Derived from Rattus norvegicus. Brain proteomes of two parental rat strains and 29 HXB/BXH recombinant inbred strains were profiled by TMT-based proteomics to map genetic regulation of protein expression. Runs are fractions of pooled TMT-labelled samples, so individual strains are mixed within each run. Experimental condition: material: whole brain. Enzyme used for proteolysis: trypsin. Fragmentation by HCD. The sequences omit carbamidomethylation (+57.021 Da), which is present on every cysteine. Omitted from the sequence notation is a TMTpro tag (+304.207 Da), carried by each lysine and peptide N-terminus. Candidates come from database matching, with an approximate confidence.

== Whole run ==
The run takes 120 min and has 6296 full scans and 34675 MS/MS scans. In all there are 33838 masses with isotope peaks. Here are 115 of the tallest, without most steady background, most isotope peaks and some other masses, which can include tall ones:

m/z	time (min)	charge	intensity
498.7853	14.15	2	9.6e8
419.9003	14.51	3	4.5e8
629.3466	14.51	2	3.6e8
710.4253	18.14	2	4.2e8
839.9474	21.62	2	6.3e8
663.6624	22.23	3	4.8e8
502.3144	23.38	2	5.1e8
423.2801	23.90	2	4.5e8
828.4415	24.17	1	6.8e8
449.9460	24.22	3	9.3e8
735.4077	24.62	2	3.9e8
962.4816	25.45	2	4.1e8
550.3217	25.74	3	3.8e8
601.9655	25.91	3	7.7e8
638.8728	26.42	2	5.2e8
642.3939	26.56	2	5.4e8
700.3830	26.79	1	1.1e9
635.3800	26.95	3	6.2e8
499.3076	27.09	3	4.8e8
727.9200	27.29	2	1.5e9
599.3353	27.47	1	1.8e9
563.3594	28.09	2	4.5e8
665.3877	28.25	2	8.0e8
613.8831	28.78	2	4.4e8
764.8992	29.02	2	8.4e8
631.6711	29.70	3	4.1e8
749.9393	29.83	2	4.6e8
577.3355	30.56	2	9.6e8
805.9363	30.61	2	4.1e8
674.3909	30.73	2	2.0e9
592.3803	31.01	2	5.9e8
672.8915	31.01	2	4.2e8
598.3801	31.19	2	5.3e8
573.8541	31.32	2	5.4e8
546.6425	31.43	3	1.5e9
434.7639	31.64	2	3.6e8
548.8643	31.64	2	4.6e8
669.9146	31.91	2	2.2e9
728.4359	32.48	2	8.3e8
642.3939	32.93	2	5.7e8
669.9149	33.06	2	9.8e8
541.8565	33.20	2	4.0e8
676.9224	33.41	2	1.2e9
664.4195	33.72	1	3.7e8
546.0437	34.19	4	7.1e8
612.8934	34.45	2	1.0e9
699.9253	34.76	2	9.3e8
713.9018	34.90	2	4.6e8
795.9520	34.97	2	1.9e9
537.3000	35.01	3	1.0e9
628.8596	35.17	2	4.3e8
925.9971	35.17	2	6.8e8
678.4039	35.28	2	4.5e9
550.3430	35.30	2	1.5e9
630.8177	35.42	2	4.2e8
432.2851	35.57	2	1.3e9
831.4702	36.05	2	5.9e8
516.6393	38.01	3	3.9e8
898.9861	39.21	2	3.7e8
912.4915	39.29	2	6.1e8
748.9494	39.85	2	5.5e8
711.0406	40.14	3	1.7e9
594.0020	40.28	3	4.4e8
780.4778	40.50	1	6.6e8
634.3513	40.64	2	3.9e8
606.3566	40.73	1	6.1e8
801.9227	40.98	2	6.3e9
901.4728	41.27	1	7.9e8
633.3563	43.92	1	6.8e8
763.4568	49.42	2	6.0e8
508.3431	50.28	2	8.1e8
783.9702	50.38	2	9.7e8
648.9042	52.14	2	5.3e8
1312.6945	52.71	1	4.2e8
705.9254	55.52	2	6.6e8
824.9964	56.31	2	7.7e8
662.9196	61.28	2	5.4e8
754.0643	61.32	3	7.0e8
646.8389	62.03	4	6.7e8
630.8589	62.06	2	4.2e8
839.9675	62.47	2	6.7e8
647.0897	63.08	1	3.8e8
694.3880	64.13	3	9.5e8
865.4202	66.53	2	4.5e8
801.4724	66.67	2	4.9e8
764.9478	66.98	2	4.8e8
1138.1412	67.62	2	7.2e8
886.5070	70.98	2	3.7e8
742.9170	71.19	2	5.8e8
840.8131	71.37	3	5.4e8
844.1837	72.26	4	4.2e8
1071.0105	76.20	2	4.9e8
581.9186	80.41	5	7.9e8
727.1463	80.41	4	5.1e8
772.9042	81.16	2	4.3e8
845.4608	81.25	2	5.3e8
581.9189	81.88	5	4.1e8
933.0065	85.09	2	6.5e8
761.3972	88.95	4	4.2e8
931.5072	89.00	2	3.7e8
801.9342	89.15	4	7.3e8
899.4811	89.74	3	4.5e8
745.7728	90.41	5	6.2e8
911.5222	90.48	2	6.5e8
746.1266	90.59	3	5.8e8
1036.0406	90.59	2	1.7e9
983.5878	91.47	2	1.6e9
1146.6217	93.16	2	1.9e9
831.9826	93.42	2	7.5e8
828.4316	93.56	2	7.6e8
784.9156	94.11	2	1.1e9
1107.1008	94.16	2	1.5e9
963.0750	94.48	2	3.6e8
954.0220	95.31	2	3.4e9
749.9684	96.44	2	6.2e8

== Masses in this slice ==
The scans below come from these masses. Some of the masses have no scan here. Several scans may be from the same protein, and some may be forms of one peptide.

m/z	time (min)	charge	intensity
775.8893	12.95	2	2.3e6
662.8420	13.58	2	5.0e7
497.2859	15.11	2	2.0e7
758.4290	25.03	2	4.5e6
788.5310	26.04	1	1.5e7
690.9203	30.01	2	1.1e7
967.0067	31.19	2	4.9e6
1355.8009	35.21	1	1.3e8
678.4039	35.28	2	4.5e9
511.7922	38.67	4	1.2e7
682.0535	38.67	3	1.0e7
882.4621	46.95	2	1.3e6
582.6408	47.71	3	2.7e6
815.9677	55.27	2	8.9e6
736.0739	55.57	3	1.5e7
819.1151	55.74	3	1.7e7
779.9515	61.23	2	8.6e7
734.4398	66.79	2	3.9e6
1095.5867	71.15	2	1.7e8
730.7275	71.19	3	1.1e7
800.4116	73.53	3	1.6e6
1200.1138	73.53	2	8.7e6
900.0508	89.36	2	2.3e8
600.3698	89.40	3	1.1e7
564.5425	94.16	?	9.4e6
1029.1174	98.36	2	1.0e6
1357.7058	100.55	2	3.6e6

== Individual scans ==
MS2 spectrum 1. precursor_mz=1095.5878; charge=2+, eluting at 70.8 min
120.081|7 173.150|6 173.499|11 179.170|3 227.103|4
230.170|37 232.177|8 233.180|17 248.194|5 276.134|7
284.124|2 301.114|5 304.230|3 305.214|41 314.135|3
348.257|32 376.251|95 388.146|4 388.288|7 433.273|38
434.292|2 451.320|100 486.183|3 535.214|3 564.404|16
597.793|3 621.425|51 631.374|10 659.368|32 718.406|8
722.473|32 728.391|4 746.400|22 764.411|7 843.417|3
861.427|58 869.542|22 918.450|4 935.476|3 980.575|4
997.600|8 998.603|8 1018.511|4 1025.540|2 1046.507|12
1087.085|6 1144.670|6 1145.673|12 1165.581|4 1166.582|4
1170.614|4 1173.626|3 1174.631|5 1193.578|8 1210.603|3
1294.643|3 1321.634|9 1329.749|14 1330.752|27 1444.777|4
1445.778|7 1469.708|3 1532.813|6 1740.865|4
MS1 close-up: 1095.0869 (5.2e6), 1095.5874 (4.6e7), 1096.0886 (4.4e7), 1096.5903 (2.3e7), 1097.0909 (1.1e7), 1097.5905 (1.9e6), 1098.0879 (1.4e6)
Ions assigned:
  451.320 y(1)
  564.404 y(2)
  621.425 y(3)
  722.473 y(4)
  869.542 y(5)
  997.600 y(6)
  1144.670 y(7)
  1329.749 y(9)
  1444.777 y(10)
  376.251 b(1)
  433.273 b(2)
  659.368 b(4)
  746.400 b(5)
  861.427 b(6)
  918.450 b(7)
  1046.507 b(8)
  1193.578 b(9)
  1321.634 b(10)
  434.292 y(1)-17
  980.575 y(6)-17
  1740.865 y(13)-17
  728.391 b(5)-18
  843.417 b(6)-18
  348.257 a(1)
  631.374 a(4)
  718.406 a(5)
  1018.511 a(8)
  1165.581 a(9)
  227.103 internal PE
  276.134 internal QF
  284.124 internal GPE
  301.114 internal DGQ
  314.135 internal PES
  388.146 internal SDGQ
  486.183 internal PESDG
  120.081 imm F
  305.214 cleaved tag
  998.603 y(6) M+1
  1166.582 a(9) M+1
  1445.778 y(10) M+1
Proposed peptides:
* AGPESDGQFQFTGIK, probability 99%
Protein: ATP synthase F(0) complex subunit k, mitochondrial (Atp5mk, Q9JJW3)

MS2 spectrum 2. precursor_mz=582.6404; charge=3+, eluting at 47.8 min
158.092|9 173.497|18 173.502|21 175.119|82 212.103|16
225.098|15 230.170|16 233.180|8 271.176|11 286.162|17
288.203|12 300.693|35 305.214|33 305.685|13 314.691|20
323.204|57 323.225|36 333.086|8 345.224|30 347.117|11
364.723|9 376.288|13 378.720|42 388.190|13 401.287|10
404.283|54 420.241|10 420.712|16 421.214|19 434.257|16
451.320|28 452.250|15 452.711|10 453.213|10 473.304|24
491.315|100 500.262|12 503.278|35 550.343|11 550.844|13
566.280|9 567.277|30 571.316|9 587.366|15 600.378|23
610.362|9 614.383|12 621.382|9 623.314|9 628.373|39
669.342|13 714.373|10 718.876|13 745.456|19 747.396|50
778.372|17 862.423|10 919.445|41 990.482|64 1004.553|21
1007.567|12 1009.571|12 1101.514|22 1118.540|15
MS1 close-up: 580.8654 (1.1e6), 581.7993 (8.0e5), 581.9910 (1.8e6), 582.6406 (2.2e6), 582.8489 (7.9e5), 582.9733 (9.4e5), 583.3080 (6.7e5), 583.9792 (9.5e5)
Ions assigned:
  175.119 y(1)
  288.203 y(2)
  401.287 y(3)
  587.366 y(4)
  747.396 y(5)
  862.423 y(6)
  919.445 y(7)
  990.482 y(8)
  1118.540 y(9)
  404.283 b(1)
  491.315 b(2)
  628.373 b(3)
  314.691 b(3)^2
  378.720 b(4)^2
  500.262 b(7)^2
  158.092 y(1)-17
  271.176 y(2)-17
  1101.514 y(9)-17
  473.304 b(2)-18
  610.362 b(3)-18
  305.685 b(3)-18^2
  376.288 a(1)
  600.378 a(3)
  225.098 internal SH
  333.086 internal GDC
  347.117 internal CW
  305.214 cleaved tag
Proposed peptides:
* VSHQAGDCWLIR, probability 99%
Protein: Major vault protein (Mvp, Q62667)

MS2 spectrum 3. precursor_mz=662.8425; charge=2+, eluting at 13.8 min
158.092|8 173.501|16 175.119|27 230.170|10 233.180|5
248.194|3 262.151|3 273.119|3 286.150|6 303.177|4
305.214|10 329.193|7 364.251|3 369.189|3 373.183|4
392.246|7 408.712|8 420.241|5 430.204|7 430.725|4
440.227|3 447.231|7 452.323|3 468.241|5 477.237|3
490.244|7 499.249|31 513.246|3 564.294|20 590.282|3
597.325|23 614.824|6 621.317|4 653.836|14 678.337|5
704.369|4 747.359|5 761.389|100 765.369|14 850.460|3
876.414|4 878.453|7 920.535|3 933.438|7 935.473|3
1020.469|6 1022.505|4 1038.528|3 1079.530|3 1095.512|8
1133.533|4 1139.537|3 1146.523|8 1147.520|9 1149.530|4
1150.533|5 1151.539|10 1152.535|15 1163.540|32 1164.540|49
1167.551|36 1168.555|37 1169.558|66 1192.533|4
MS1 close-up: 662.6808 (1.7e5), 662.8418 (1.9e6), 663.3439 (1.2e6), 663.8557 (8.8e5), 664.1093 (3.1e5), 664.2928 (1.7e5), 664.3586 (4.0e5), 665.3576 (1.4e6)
Ions assigned:
  175.119 y(1)
  303.177 y(3)
  447.231 y(5)
  704.369 y(8)
  761.389 y(9)
  876.414 y(10)
  933.438 y(11)
  392.246 b(1)
  564.294 b(3)
  621.317 b(4)
  678.337 b(5)
  765.369 b(6)
  878.453 b(7)
  935.473 b(8)
  1022.505 b(9)
  1079.530 b(10)
  158.092 y(1)-17
  286.150 y(3)-17
  373.183 y(4)-17
  430.204 y(5)-17
  747.359 b(6)-18
  364.251 a(1)
  850.460 a(7)
  653.836 parent-18^2
  273.119 internal GSGA
  305.214 cleaved tag
Proposed peptides:
* SGDGGSLGSGAR, probability 99%
Protein: Protein CDV3 homolog (Cdv3, Q5XIM5)

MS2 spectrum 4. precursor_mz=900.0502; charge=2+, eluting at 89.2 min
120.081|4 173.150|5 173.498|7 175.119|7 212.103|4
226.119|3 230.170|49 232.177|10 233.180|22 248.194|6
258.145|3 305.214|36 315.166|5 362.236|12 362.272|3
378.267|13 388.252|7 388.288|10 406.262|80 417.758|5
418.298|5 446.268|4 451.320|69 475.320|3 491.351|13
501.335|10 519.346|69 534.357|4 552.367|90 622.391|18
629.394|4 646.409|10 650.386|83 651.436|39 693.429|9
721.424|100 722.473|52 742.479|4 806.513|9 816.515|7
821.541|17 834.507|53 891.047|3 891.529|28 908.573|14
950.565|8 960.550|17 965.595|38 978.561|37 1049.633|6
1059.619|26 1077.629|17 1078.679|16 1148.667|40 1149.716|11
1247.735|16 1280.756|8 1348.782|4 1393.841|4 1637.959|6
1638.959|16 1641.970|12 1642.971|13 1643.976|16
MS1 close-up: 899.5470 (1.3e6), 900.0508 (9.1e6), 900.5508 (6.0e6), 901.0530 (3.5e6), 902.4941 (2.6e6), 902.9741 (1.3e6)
Ions assigned:
  451.320 y(1)
  552.367 y(2)
  651.436 y(3)
  722.473 y(4)
  821.541 y(5)
  908.573 y(6)
  965.595 y(7)
  1078.679 y(8)
  1149.716 y(9)
  1280.756 y(10)
  1393.841 y(11)
  406.262 b(1)
  519.346 b(2)
  650.386 b(3)
  721.424 b(4)
  834.507 b(5)
  891.529 b(6)
  978.561 b(7)
  1077.629 b(8)
  1148.667 b(9)
  1247.735 b(10)
  1348.782 b(11)
  534.357 y(2)-18
  501.335 b(2)-18
  960.550 b(7)-18
  1059.619 b(8)-18
  378.267 a(1)
  491.351 a(2)
  622.391 a(3)
  693.429 a(4)
  806.513 a(5)
  950.565 a(7)
  1049.633 a(8)
  891.047 parent-18^2
  258.145 internal LGS
  315.166 internal GSVA
  305.214 cleaved tag
Proposed peptides:
* TLMALGSVAVTK, probability 99%
Protein: Transgelin-3 (Tagln3, P37805)

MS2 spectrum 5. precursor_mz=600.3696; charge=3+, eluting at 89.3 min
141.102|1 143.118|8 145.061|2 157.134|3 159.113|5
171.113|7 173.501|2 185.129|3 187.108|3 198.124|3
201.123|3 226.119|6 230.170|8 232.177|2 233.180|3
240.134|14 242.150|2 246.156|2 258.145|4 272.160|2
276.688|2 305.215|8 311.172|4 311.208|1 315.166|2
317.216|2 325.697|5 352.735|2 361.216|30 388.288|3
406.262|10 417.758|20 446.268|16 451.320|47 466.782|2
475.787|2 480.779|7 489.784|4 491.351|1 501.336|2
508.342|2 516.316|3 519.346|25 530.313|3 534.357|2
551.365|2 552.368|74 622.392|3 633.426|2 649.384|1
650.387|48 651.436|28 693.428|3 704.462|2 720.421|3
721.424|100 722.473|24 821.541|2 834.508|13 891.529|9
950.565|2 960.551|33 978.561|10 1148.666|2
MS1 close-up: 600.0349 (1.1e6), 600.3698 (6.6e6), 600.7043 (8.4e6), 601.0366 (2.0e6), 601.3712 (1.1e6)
Same neutral mass as scan 4, at another charge and at about the same time. Recurring here: that scan's b(6), b(7), b(9), y(1), y(2), y(3), y(4) and y(5).
Ions assigned:
  451.320 y(1)
  552.368 y(2)
  276.688 y(2)^2
  651.436 y(3)
  722.473 y(4)
  821.541 y(5)
  406.262 b(1)
  519.346 b(2)
  650.387 b(3)
  721.424 b(4)
  834.508 b(5)
  891.529 b(6)
  978.561 b(7)
  1148.666 b(9)
  534.357 y(2)-18
  633.426 y(3)-18
  317.216 y(3)-18^2
  704.462 y(4)-18
  352.735 y(4)-18^2
  501.336 b(2)-18
  960.551 b(7)-18
  491.351 a(2)
  622.392 a(3)
  693.428 a(4)
  950.565 a(7)
  143.118 internal LG-28
  145.061 internal GS
  157.134 internal AL-28
  159.113 internal SV-28
  171.113 internal LG
  185.129 internal AL
  187.108 internal SV
  201.123 internal VT
  240.134 internal LGS-18
  242.150 internal ALG
  258.145 internal LGS
  272.160 internal AVT
  315.166 internal GSVA
  305.215 cleaved tag
Proposed peptides:
* TLMALGSVAVTK, probability 99%
Protein: Transgelin-3 (Tagln3, P37805)

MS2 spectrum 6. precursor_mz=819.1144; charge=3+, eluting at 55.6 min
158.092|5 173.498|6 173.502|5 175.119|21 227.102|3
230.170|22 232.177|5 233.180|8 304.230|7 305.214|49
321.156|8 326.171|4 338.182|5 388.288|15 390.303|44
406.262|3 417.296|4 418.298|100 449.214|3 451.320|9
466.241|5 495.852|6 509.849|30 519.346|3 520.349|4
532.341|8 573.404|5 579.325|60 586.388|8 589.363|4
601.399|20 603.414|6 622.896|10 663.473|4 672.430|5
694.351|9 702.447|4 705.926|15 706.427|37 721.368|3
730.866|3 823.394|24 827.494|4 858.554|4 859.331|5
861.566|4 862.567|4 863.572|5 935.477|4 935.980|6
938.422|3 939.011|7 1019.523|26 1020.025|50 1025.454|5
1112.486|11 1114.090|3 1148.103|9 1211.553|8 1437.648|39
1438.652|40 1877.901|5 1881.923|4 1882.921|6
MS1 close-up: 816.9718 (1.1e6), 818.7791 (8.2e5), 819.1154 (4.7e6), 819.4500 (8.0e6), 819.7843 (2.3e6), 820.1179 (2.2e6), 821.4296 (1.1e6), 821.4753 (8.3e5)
Ions assigned:
  175.119 y(1)
  338.182 y(2)
  466.241 y(3)
  579.325 y(4)
  694.351 y(5)
  823.394 y(6)
  938.422 y(7)
  1025.454 y(8)
  1112.486 y(9)
  1211.553 y(10)
  1437.648 y(12)
  935.477 y(13)^2
  1019.523 y(15)^2
  418.298 b(1)
  586.388 b(3)
  509.849 b(4)^2
  622.896 b(6)^2
  672.430 b(7)^2
  939.011 b(12)^2
  158.092 y(1)-17
  321.156 y(2)-17
  449.214 y(3)-17
  390.303 a(1)
  227.102 internal PE
  326.171 internal PEV
  601.399 internal PAK
  827.494 internal PAKPE
  305.214 cleaved tag
  935.980 y(13)^2 M+1
  1020.025 y(15)^2 M+1
  1438.652 y(12) M+1
Proposed peptides:
* LPAKPEVSSDEDIQYR, probability 99%
Protein: Trifunctional enzyme subunit alpha, mitochondrial (Hadha, Q64428)

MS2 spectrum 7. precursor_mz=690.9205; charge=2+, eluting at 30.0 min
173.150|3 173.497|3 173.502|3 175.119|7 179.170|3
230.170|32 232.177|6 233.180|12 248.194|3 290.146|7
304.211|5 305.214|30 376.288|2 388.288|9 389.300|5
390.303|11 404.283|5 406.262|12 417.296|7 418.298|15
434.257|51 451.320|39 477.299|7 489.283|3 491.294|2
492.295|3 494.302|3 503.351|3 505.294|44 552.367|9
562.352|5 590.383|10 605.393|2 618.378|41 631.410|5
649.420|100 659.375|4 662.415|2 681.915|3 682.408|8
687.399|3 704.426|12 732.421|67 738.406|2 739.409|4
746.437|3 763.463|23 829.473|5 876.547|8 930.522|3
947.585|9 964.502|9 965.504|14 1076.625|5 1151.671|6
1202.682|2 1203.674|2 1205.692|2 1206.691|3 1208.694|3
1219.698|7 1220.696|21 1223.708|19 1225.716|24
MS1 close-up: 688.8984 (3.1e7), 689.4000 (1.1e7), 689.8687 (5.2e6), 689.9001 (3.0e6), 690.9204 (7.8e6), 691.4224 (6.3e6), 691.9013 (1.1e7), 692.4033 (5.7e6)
Ions assigned:
  451.320 y(1)
  552.367 y(2)
  649.420 y(3)
  763.463 y(4)
  876.547 y(5)
  947.585 y(6)
  434.257 b(1)
  505.294 b(2)
  618.378 b(3)
  732.421 b(4)
  829.473 b(5)
  930.522 b(6)
  631.410 y(3)-18
  746.437 y(4)-17
  406.262 a(1)
  477.299 a(2)
  590.383 a(3)
  704.426 a(4)
  681.915 parent-18^2
  682.408 parent-17^2
  305.214 cleaved tag
Proposed peptides:
* EALNPTK, probability 99%
Protein: Serine/threonine-protein kinase LMTK2 (Lmtk2, D3ZBH5)

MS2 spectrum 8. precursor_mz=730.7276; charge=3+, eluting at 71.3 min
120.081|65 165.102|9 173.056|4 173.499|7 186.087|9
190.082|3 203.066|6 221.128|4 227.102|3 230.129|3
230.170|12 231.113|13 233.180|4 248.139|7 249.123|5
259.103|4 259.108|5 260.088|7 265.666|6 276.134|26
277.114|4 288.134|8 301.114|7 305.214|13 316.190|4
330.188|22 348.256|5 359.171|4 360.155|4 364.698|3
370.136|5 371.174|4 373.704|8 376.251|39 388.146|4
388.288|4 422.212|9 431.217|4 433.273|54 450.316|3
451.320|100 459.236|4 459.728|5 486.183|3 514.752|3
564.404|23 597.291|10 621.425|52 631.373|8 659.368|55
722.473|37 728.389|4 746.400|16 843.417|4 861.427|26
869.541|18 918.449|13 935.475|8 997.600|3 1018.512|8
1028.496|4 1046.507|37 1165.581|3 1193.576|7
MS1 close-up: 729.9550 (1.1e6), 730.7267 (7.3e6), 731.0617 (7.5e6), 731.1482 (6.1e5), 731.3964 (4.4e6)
The same neutral mass as scan 1, in a different charge state. The peaks in common include that scan's b(8), b(9), y(1), y(2), y(3), y(4), y(5) and y(6).
Ions assigned:
  451.320 y(1)
  564.404 y(2)
  621.425 y(3)
  722.473 y(4)
  869.541 y(5)
  997.600 y(6)
  376.251 b(1)
  433.273 b(2)
  659.368 b(4)
  746.400 b(5)
  861.427 b(6)
  918.449 b(7)
  1046.507 b(8)
  1193.576 b(9)
  728.389 b(5)-18
  843.417 b(6)-18
  1028.496 b(8)-18
  348.256 a(1)
  631.373 a(4)
  1018.512 a(8)
  1165.581 a(9)
  173.056 internal DG
  186.087 internal GQ
  203.066 internal SD
  221.128 internal FT-28
  227.102 internal PE
  231.113 internal FT-18
  248.139 internal QF-28
  249.123 internal FT
  260.088 internal SDG
  276.134 internal QF
  301.114 internal DGQ
  388.146 internal SDGQ
  486.183 internal PESDG
  120.081 imm F
  305.214 cleaved tag
Proposed peptides:
* AGPESDGQFQFTGIK, probability 99%
Protein: ATP synthase F(0) complex subunit k, mitochondrial (Atp5mk, Q9JJW3)

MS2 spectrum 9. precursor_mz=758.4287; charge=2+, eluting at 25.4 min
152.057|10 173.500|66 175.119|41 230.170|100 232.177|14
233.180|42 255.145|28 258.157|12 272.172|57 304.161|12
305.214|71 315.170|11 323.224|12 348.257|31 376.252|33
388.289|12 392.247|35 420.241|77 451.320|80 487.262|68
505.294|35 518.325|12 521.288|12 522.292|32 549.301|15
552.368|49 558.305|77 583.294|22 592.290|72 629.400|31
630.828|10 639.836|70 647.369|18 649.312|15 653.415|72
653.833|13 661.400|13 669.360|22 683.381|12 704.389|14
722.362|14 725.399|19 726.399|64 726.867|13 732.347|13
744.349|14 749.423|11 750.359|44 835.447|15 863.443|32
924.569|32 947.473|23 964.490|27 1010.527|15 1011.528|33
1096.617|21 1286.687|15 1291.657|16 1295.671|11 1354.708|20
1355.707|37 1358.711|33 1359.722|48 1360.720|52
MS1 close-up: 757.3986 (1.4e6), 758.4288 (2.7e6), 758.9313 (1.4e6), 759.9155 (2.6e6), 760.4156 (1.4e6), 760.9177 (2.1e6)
Ions assigned:
  451.320 y(1)
  552.368 y(2)
  653.415 y(3)
  924.569 y(6)
  1096.617 y(8)
  420.241 b(1)
  592.290 b(3)
  649.312 b(4)
  750.359 b(5)
  863.443 b(6)
  964.490 b(7)
  732.347 b(5)-18
  392.247 a(1)
  722.362 a(5)
  835.447 a(6)
  749.423 parent-18^2
  305.214 cleaved tag
Proposed peptides:
* DGDGTITTK, probability 99%
Protein: Calmodulin-1 (Calm1, P0DP29)

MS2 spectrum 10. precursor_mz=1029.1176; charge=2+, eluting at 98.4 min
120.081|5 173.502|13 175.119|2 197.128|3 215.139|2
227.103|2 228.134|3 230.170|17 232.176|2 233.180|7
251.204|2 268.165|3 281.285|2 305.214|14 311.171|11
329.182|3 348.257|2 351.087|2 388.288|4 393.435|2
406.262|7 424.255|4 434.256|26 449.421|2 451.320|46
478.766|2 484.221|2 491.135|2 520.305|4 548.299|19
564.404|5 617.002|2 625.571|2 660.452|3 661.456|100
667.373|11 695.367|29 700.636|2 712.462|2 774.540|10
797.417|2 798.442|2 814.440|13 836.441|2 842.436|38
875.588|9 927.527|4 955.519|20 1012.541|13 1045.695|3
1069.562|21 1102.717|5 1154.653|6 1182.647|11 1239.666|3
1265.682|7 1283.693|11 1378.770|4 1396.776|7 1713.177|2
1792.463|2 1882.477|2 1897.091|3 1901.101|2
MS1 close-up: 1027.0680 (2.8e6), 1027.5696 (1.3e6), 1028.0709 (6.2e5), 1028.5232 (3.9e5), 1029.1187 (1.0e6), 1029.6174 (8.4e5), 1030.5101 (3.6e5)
Ions assigned:
  451.320 y(1)
  564.404 y(2)
  661.456 y(3)
  774.540 y(4)
  875.588 y(5)
  1045.695 y(7)
  1102.717 y(8)
  434.256 b(1)
  548.299 b(2)
  695.367 b(3)
  842.436 b(4)
  955.519 b(5)
  1012.541 b(6)
  1069.562 b(7)
  1182.647 b(8)
  1283.693 b(9)
  1396.776 b(10)
  1265.682 b(9)-18
  1378.770 b(10)-18
  406.262 a(1)
  520.305 a(2)
  667.373 a(3)
  814.440 a(4)
  927.527 a(5)
  1154.653 a(8)
  197.128 internal IT-18
  215.139 internal IT
  228.134 internal LGG
  329.182 internal GGIT
  120.081 imm F
  305.214 cleaved tag
Proposed peptides:
* ENFFLGGITLPLK, probability 99%
Protein: Phosphatidylinositol 4-phosphate 3-kinase C2 domain-containing subunit alpha (Pik3c2a, D3ZTF6)

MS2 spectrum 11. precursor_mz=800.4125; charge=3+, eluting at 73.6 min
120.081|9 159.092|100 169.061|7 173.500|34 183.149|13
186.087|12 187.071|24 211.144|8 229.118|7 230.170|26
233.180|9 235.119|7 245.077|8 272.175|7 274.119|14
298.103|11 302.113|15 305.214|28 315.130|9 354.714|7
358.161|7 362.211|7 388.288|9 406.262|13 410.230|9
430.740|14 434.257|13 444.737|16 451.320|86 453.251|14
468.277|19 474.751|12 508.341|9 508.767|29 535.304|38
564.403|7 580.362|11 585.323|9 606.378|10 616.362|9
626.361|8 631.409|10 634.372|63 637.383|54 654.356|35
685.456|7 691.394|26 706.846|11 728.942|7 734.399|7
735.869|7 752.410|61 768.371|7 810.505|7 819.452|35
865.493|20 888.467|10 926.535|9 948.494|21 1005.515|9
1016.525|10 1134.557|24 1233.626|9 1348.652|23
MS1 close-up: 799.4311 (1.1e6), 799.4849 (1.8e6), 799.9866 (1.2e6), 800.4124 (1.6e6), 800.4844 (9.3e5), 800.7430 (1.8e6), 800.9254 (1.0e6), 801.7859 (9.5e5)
Ions assigned:
  451.320 y(1)
  580.362 y(2)
  637.383 y(3)
  752.410 y(4)
  865.493 y(5)
  406.262 b(1)
  535.304 b(2)
  634.372 b(3)
  691.394 b(4)
  819.452 b(5)
  948.494 b(6)
  1005.515 b(7)
  1134.557 b(8)
  1233.626 b(9)
  1348.652 b(10)
  734.399 y(4)-18
  616.362 b(3)-18
  606.378 a(3)
  169.061 internal EG-18
  186.087 internal GQ
  187.071 internal EG
  229.118 internal EV
  274.119 internal DW-28
  302.113 internal DW
  315.130 internal GQE
  159.092 imm W
  305.214 cleaved tag
Proposed peptides:
* TEVGQEGEVDWLDGEK, probability 99%
Protein: A-kinase anchor protein 12 (Akap12, Q5QD51)

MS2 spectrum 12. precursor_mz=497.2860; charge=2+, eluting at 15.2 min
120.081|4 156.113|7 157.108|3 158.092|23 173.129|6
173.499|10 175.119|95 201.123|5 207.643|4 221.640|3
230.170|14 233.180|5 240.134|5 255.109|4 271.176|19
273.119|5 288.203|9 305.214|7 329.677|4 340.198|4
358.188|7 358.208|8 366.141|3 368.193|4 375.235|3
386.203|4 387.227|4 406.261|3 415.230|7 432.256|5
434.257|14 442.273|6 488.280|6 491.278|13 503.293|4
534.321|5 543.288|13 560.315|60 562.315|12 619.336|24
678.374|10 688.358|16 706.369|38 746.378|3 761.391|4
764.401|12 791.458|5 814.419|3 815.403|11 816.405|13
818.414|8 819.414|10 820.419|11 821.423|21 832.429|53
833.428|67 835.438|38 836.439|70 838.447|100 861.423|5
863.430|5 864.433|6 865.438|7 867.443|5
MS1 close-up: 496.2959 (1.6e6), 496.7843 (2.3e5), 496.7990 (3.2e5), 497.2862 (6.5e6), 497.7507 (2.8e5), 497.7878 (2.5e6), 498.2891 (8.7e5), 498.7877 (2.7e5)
Ions assigned:
  175.119 y(1)
  288.203 y(2)
  375.235 y(3)
  432.256 y(4)
  503.293 y(5)
  560.315 y(6)
  434.257 b(1)
  491.278 b(2)
  562.315 b(3)
  619.336 b(4)
  706.369 b(5)
  157.108 y(1)-18
  158.092 y(1)-17
  271.176 y(2)-17
  358.208 y(3)-17
  415.230 y(4)-17
  543.288 y(6)-17
  688.358 b(5)-18
  406.261 a(1)
  534.321 a(3)
  678.374 a(5)
  488.280 parent-18^2
  273.119 internal GAGS
  305.214 cleaved tag
Proposed peptides:
* EGAGSLR, probability 99%
Protein: G protein-regulated inducer of neurite outgrowth 1 (Gprin1, A0A8I6AJM0)

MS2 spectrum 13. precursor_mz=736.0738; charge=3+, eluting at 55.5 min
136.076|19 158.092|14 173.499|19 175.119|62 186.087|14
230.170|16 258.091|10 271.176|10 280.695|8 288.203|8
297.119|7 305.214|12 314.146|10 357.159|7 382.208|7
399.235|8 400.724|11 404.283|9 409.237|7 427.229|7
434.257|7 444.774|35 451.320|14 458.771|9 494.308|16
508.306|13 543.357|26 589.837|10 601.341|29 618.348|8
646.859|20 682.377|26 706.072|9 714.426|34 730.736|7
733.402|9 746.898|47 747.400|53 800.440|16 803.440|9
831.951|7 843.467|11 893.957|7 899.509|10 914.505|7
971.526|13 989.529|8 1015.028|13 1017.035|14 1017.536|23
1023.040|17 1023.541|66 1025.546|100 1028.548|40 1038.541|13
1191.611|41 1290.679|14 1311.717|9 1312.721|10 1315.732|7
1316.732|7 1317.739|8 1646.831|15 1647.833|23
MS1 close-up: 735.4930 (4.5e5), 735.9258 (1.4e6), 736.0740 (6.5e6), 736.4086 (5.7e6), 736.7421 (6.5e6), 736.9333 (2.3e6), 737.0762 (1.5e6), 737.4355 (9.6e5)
Ions assigned:
  175.119 y(1)
  288.203 y(2)
  601.341 y(5)
  714.426 y(6)
  843.467 y(7)
  914.505 y(8)
  971.526 y(9)
  1028.548 y(10)
  1191.611 y(11)
  1290.679 y(12)
  1646.831 y(15)
  404.283 b(1)
  280.695 b(2)^2
  409.237 b(4)^2
  458.771 b(5)^2
  508.306 b(6)^2
  589.837 b(7)^2
  618.348 b(8)^2
  646.859 b(9)^2
  682.377 b(10)^2
  746.898 b(11)^2
  803.440 b(12)^2
  831.951 b(13)^2
  158.092 y(1)-17
  271.176 y(2)-17
  399.235 y(3)-17
  543.357 b(2)-17
  800.440 b(4)-17
  400.724 b(4)-17^2
  899.509 b(5)-17
  186.087 internal GQ
  258.091 internal PC
  314.146 internal GQQ
  357.159 internal PCV
  427.229 internal IGQQ
  136.076 imm Y
  305.214 cleaved tag
  747.400 b(11)^2 M+1
  1647.833 y(15) M+1
Proposed peptides:
* VRPCVVYGGAEIGQQIR, probability 99%
Protein: RNA helicase (Ddx3x, D4ADE8)

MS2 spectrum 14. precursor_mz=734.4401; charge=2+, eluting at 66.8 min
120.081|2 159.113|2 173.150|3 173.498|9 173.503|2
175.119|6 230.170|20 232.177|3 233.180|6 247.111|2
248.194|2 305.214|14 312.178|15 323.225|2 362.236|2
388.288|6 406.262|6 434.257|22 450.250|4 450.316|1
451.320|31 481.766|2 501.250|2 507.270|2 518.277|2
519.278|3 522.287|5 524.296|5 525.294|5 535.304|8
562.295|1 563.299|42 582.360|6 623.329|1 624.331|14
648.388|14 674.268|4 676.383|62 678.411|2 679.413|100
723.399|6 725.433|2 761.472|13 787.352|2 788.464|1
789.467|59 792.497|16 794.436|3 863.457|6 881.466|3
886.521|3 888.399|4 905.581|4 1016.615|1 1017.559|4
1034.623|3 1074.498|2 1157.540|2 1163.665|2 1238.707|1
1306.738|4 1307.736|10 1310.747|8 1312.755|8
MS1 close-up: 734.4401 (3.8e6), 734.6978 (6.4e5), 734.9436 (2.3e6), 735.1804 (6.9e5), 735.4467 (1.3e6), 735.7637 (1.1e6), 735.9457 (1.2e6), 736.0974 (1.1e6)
Ions assigned:
  451.320 y(1)
  582.360 y(2)
  679.413 y(3)
  792.497 y(4)
  905.581 y(5)
  1034.623 y(6)
  434.257 b(1)
  563.299 b(2)
  676.383 b(3)
  789.467 b(4)
  886.521 b(5)
  1017.559 b(6)
  1016.615 y(6)-18
  406.262 a(1)
  535.304 a(2)
  648.388 a(3)
  761.472 a(4)
  725.433 parent-18^2
  305.214 cleaved tag
Proposed peptides:
* EELLPMK, probability 99%
Protein: Complement C2 (Q7TP05)

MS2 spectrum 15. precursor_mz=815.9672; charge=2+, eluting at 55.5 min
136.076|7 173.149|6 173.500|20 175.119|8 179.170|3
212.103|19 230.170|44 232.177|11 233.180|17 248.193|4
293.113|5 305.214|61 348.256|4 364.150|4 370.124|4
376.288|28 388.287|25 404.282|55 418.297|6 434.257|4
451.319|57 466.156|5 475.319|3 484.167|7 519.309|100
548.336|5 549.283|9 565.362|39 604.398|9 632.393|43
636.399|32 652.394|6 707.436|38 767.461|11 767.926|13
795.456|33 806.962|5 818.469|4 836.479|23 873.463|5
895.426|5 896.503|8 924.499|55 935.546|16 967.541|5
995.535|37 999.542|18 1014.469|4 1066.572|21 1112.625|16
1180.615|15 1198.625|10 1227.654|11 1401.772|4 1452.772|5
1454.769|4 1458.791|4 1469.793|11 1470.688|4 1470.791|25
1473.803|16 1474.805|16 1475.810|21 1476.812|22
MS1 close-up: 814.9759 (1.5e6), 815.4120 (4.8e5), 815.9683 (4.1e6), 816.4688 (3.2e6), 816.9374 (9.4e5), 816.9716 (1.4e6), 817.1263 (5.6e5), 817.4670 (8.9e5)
Ions assigned:
  451.319 y(1)
  565.362 y(2)
  636.399 y(3)
  707.436 y(4)
  836.479 y(5)
  999.542 y(6)
  1112.625 y(7)
  1227.654 y(8)
  404.282 b(1)
  519.309 b(2)
  632.393 b(3)
  795.456 b(4)
  924.499 b(5)
  995.535 b(6)
  1066.572 b(7)
  1180.615 b(8)
  548.336 y(2)-17
  818.469 y(5)-18
  376.288 a(1)
  604.398 a(3)
  767.461 a(4)
  896.503 a(5)
  967.541 a(6)
  806.962 parent-18^2
  293.113 internal YE
  364.150 internal YEA
  136.076 imm Y
  305.214 cleaved tag
Proposed peptides:
* VDLYEAANK, probability 99%
Protein: Prostaglandin E synthase 2 (Ptges2, D4AE56)

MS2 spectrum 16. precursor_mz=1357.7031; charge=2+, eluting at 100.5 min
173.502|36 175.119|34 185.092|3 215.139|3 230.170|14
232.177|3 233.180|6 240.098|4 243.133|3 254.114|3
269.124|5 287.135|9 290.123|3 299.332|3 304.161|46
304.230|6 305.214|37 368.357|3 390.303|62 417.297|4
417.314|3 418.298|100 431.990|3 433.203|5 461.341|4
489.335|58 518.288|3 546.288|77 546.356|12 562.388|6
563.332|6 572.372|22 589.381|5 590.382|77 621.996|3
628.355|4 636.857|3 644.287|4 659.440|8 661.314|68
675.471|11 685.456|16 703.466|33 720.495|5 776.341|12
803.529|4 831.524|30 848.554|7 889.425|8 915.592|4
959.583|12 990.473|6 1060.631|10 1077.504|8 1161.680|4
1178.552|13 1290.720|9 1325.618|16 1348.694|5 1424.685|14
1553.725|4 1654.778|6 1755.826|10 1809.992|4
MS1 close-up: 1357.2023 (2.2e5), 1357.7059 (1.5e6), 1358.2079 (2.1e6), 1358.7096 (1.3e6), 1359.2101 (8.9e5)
Ions assigned:
  175.119 y(1)
  304.161 y(2)
  433.203 y(3)
  546.288 y(4)
  661.314 y(5)
  776.341 y(6)
  889.425 y(7)
  990.473 y(8)
  1077.504 y(9)
  1178.552 y(10)
  1325.618 y(11)
  1424.685 y(12)
  1553.725 y(13)
  1654.778 y(14)
  1755.826 y(15)
  418.298 b(1)
  489.335 b(2)
  590.382 b(3)
  703.466 b(4)
  831.524 b(5)
  959.583 b(6)
  1060.631 b(7)
  1161.680 b(8)
  1290.720 b(9)
  287.135 y(2)-17
  644.287 y(5)-17
  572.372 b(3)-18
  685.456 b(4)-18
  390.303 a(1)
  461.341 a(2)
  562.388 a(3)
  675.471 a(4)
  803.529 a(5)
  1348.694 parent-18^2
  215.139 internal TI
  243.133 internal LE
  305.214 cleaved tag
Proposed peptides:
* IATIQQTTEVFTSTLDDLEER, probability 99%
Protein: Gamma-aminobutyric acid type B receptor subunit 1 (Gabbr1, Q9Z0U4)

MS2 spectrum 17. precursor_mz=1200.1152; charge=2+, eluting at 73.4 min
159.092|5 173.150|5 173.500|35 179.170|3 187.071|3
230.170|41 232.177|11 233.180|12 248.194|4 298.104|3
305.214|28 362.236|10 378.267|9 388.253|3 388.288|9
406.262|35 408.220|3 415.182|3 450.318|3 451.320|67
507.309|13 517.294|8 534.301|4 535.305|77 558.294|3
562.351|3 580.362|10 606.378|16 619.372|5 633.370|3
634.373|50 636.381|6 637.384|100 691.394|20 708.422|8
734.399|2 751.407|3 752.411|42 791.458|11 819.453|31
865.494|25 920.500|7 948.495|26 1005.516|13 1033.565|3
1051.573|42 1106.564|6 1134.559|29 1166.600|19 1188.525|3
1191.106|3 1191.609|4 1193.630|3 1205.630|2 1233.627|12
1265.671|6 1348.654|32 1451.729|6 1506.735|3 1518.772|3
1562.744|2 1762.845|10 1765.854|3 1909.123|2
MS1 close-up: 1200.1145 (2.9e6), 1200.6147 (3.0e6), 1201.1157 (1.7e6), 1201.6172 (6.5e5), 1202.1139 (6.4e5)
Same neutral mass as scan 11, at another charge and at about the same time. Shared peaks include that scan's b(8), b(9), b(10), y(1), y(2), y(3), y(4) and y(5).
Ions assigned:
  451.320 y(1)
  580.362 y(2)
  637.384 y(3)
  752.411 y(4)
  865.494 y(5)
  1051.573 y(6)
  1166.600 y(7)
  1265.671 y(8)
  1451.729 y(10)
  1765.854 y(13)
  406.262 b(1)
  535.305 b(2)
  634.373 b(3)
  691.394 b(4)
  819.453 b(5)
  948.495 b(6)
  1005.516 b(7)
  1134.559 b(8)
  1233.627 b(9)
  1348.654 b(10)
  1762.845 b(13)
  562.351 y(2)-18
  619.372 y(3)-18
  734.399 y(4)-18
  1033.565 y(6)-18
  517.294 b(2)-18
  378.267 a(1)
  507.309 a(2)
  606.378 a(3)
  791.458 a(5)
  920.500 a(6)
  1106.564 a(8)
  1205.630 a(9)
  1191.106 parent-18^2
  1191.609 parent-17^2
  187.071 internal EG
  415.182 internal EGEV
  159.092 imm W
  305.214 cleaved tag
Proposed peptides:
* TEVGQEGEVDWLDGEK, probability 99%
Protein: A-kinase anchor protein 12 (Akap12, Q5QD51)

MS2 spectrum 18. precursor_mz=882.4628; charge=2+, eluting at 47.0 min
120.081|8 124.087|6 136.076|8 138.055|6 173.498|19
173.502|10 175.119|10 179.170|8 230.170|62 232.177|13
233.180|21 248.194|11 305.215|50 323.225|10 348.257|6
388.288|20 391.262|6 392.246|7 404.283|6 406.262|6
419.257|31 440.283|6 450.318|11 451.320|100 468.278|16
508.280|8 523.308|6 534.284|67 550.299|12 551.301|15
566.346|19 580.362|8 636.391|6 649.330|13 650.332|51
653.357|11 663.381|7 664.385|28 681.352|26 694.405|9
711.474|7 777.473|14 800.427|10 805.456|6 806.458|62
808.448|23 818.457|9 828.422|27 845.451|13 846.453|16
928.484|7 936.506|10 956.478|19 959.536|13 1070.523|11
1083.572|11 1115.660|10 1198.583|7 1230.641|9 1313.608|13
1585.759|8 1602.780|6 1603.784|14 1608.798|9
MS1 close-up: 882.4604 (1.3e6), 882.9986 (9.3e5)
Ions assigned:
  451.320 y(1)
  566.346 y(2)
  694.405 y(3)
  808.448 y(4)
  936.506 y(5)
  1083.572 y(6)
  1230.641 y(7)
  419.257 b(1)
  534.284 b(2)
  681.352 b(3)
  828.422 b(4)
  956.478 b(5)
  1070.523 b(6)
  1198.583 b(7)
  1313.608 b(8)
  391.262 a(1)
  653.357 a(3)
  800.427 a(4)
  928.484 a(5)
  120.081 imm F
  305.215 cleaved tag
Proposed peptides:
* NDFFQNQDK, probability 99%
Protein: Cytosolic endo-beta-N-acetylglucosaminidase (Engase, A6HL61)

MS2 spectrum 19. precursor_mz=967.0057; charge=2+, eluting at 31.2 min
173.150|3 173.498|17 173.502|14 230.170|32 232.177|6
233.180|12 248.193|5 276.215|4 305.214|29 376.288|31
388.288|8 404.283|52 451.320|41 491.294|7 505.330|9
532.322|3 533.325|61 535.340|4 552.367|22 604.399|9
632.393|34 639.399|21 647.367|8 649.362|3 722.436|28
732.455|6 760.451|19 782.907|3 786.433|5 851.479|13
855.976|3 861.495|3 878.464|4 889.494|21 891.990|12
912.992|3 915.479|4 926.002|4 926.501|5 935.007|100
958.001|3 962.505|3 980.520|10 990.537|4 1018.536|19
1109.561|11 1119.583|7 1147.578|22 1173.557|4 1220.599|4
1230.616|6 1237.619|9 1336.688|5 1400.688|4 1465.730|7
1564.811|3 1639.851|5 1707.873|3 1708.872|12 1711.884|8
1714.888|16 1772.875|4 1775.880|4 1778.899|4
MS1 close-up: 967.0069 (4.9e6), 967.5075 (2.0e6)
Ions assigned:
  451.320 y(1)
  552.367 y(2)
  639.399 y(3)
  786.433 y(4)
  915.479 y(5)
  1173.557 y(7)
  1400.688 y(9)
  404.283 b(1)
  533.325 b(2)
  632.393 b(3)
  760.451 b(4)
  889.494 b(5)
  1018.536 b(6)
  1147.578 b(7)
  535.340 y(2)-17
  722.436 y(4)-64
  851.479 y(5)-64
  980.520 y(6)-64
  1109.561 y(7)-64
  1237.619 y(8)-64
  1336.688 y(9)-64
  1465.730 y(10)-64
  1230.616 b(8)-64
  376.288 a(1)
  505.330 a(2)
  604.399 a(3)
  732.455 a(4)
  861.495 a(5)
  990.537 a(6)
  1119.583 a(7)
  935.007 parent-64^2
  958.001 parent-18^2
  305.214 cleaved tag
Proposed peptides:
* VEVQEEEM[+15.9949]STK, probability 99%
Protein: A-kinase anchor protein 12 (Akap12, Q5QD51)

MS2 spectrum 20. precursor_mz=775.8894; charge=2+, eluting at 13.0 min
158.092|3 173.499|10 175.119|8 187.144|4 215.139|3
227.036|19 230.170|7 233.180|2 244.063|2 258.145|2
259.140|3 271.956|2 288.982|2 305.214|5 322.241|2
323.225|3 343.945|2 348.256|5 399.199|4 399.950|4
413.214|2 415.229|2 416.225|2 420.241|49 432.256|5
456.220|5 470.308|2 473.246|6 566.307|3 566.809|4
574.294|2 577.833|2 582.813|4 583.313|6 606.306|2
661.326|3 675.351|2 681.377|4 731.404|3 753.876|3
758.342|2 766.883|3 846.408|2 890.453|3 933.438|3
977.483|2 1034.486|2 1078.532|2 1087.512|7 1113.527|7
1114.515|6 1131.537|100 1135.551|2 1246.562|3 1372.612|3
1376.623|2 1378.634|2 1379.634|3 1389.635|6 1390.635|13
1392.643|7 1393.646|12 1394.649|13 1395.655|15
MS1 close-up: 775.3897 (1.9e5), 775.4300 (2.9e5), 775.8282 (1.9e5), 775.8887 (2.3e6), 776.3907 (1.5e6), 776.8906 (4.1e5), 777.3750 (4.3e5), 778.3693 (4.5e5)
Ions assigned:
  175.119 y(1)
  416.225 y(4)
  473.246 y(5)
  574.294 y(6)
  661.326 y(7)
  846.408 y(9)
  933.438 y(10)
  1034.486 y(11)
  1131.537 y(12)
  420.241 b(1)
  890.453 b(6)
  977.483 b(7)
  1078.532 b(8)
  1135.551 b(9)
  158.092 y(1)-17
  399.199 y(4)-17
  456.220 y(5)-17
  758.342 y(8)-17
  1113.527 y(12)-18
  1114.515 y(12)-17
  766.883 parent-18^2
  305.214 cleaved tag
Proposed peptides:
* DPTSANSTGPSGR, probability 99%
Protein: G protein-regulated inducer of neurite outgrowth 1 (Gprin1, A0A8I6AJM0)

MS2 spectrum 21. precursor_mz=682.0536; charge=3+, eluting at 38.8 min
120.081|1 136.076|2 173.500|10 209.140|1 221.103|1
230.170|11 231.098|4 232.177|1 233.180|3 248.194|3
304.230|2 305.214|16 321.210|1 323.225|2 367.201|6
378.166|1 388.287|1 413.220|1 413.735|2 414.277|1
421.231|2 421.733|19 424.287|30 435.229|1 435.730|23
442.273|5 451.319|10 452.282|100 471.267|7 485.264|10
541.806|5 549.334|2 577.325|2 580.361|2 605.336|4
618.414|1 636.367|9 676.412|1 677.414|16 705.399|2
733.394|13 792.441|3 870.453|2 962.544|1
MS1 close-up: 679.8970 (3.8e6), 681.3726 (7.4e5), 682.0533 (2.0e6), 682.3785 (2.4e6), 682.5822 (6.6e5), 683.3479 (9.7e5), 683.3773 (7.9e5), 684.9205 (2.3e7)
Ions assigned:
  451.319 y(1)
  580.361 y(2)
  677.414 y(3)
  792.441 y(4)
  962.544 y(6)
  442.273 b(1)
  605.336 b(2)
  733.394 b(3)
  367.201 b(3)^2
  870.453 b(4)
  435.730 b(4)^2
  485.264 b(5)^2
  541.806 b(6)^2
  577.325 b(7)^2
  414.277 a(1)
  705.399 a(3)
  136.076 imm Y
  305.214 cleaved tag
Proposed peptides:
* HYQHVLAVDPEK, probability 99%
Protein: Amyloid beta precursor like protein 2 (Aplp2, P15943)

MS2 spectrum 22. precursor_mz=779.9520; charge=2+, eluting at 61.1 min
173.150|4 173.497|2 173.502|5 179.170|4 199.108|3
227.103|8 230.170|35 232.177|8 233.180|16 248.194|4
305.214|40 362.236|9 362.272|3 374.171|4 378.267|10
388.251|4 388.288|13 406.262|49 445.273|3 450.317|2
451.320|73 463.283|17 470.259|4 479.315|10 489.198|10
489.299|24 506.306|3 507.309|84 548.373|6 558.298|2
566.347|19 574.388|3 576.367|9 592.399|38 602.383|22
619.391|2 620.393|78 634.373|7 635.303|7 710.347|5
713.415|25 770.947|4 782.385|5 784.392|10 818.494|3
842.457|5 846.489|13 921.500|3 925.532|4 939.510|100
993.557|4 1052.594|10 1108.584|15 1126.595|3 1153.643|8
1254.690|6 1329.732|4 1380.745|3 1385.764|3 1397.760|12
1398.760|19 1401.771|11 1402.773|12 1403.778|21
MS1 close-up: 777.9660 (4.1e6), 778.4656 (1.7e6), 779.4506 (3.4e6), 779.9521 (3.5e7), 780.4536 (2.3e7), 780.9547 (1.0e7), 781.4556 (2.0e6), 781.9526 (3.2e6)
Ions assigned:
  451.320 y(1)
  566.347 y(2)
  713.415 y(3)
  842.457 y(4)
  939.510 y(5)
  470.259 y(5)^2
  1052.594 y(6)
  1153.643 y(7)
  406.262 b(1)
  507.309 b(2)
  620.393 b(3)
  846.489 b(5)
  993.557 b(6)
  1108.584 b(7)
  921.500 y(5)-18
  489.299 b(2)-18
  602.383 b(3)-18
  378.267 a(1)
  479.315 a(2)
  592.399 a(3)
  818.494 a(5)
  770.947 parent-18^2
  199.108 internal PE-28
  227.103 internal PE
  374.171 internal PEF
  489.198 internal PEFD
  305.214 cleaved tag
Proposed peptides:
* TTLPEFDK, probability 99%
Protein: Branched-chain-amino-acid aminotransferase, cytosolic (Bcat1, P54690)

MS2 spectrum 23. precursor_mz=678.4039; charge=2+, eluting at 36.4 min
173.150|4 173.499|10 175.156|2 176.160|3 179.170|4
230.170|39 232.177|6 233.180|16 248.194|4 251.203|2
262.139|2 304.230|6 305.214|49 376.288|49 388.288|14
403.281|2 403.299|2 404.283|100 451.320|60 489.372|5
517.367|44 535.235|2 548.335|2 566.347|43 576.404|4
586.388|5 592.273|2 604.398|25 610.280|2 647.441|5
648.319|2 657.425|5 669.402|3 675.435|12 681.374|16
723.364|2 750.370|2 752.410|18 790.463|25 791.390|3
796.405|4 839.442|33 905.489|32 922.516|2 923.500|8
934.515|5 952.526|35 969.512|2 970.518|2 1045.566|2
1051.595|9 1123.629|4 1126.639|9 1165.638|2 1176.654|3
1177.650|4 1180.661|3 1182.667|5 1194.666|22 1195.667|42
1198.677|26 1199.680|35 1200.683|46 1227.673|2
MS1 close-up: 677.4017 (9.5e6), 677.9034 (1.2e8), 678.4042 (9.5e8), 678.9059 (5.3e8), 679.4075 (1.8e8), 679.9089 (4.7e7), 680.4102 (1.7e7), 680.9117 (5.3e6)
Ions assigned:
  451.320 y(1)
  566.347 y(2)
  681.374 y(3)
  752.410 y(4)
  839.442 y(5)
  952.526 y(6)
  404.283 b(1)
  517.367 b(2)
  604.398 b(3)
  675.435 b(4)
  790.463 b(5)
  905.489 b(6)
  548.335 y(2)-18
  934.515 y(6)-18
  586.388 b(3)-18
  657.425 b(4)-18
  376.288 a(1)
  489.372 a(2)
  576.404 a(3)
  647.441 a(4)
  669.402 parent-18^2
  305.214 cleaved tag
Proposed peptides:
* VLSADDK, probability 99%
Protein: Hemoglobin subunit alpha-1/2 (Hba1, P01946) (or a close relative)

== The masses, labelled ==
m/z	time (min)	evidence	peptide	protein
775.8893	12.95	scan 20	DPTSANSTGPSGR	Gprin1
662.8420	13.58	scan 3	SGDGGSLGSGAR	Cdv3
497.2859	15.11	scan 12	EGAGSLR	Gprin1
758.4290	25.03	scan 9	DGDGTITTK	Calm1
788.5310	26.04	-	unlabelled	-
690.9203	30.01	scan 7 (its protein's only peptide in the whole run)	EALNPTK	Lmtk2 (rests on one peptide)
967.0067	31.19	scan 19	VEVQEEEM[+15.9949]STK	Akap12
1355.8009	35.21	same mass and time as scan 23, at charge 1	VLSADDK	Hba1 (or a close relative)
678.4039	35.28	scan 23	VLSADDK	Hba1 (or a close relative)
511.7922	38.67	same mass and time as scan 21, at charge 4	HYQHVLAVDPEK	Aplp2
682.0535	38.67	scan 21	HYQHVLAVDPEK	Aplp2
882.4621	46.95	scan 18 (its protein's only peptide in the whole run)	NDFFQNQDK	Engase (rests on one peptide)
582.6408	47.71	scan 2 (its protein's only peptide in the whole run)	VSHQAGDCWLIR	Mvp (rests on one peptide)
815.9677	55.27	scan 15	VDLYEAANK	Ptges2
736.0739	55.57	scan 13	VRPCVVYGGAEIGQQIR	Ddx3x
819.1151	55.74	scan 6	LPAKPEVSSDEDIQYR	Hadha
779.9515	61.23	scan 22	TTLPEFDK	Bcat1
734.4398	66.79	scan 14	EELLPMK	Complement C2 (Q7TP05)
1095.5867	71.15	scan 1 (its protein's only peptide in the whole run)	AGPESDGQFQFTGIK	Atp5mk (rests on one peptide)
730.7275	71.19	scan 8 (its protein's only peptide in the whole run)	AGPESDGQFQFTGIK	Atp5mk (rests on one peptide)
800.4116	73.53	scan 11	TEVGQEGEVDWLDGEK	Akap12
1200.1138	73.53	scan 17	TEVGQEGEVDWLDGEK	Akap12
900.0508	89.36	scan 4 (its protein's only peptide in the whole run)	TLMALGSVAVTK	Tagln3 (rests on one peptide)
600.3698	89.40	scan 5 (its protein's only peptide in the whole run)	TLMALGSVAVTK	Tagln3 (rests on one peptide)
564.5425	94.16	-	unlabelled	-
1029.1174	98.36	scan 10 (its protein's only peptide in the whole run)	ENFFLGGITLPLK	Pik3c2a (rests on one peptide)
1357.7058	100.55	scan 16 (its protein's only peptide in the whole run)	IATIQQTTEVFTSTLDDLEER	Gabbr1 (rests on one peptide)

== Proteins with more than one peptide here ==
- Scans 11, 17 and 19: 2 peptides of A-kinase anchor protein 12 (Akap12, Q5QD51). These scans cover residues 1229-1244 and 1654-1664 of its 1687 residues.
- Scans 12 and 20: 2 peptides of G protein-regulated inducer of neurite outgrowth 1 (Gprin1, A0A8I6AJM0). These scans cover residues 116-122 and 330-342 of its 914 residues.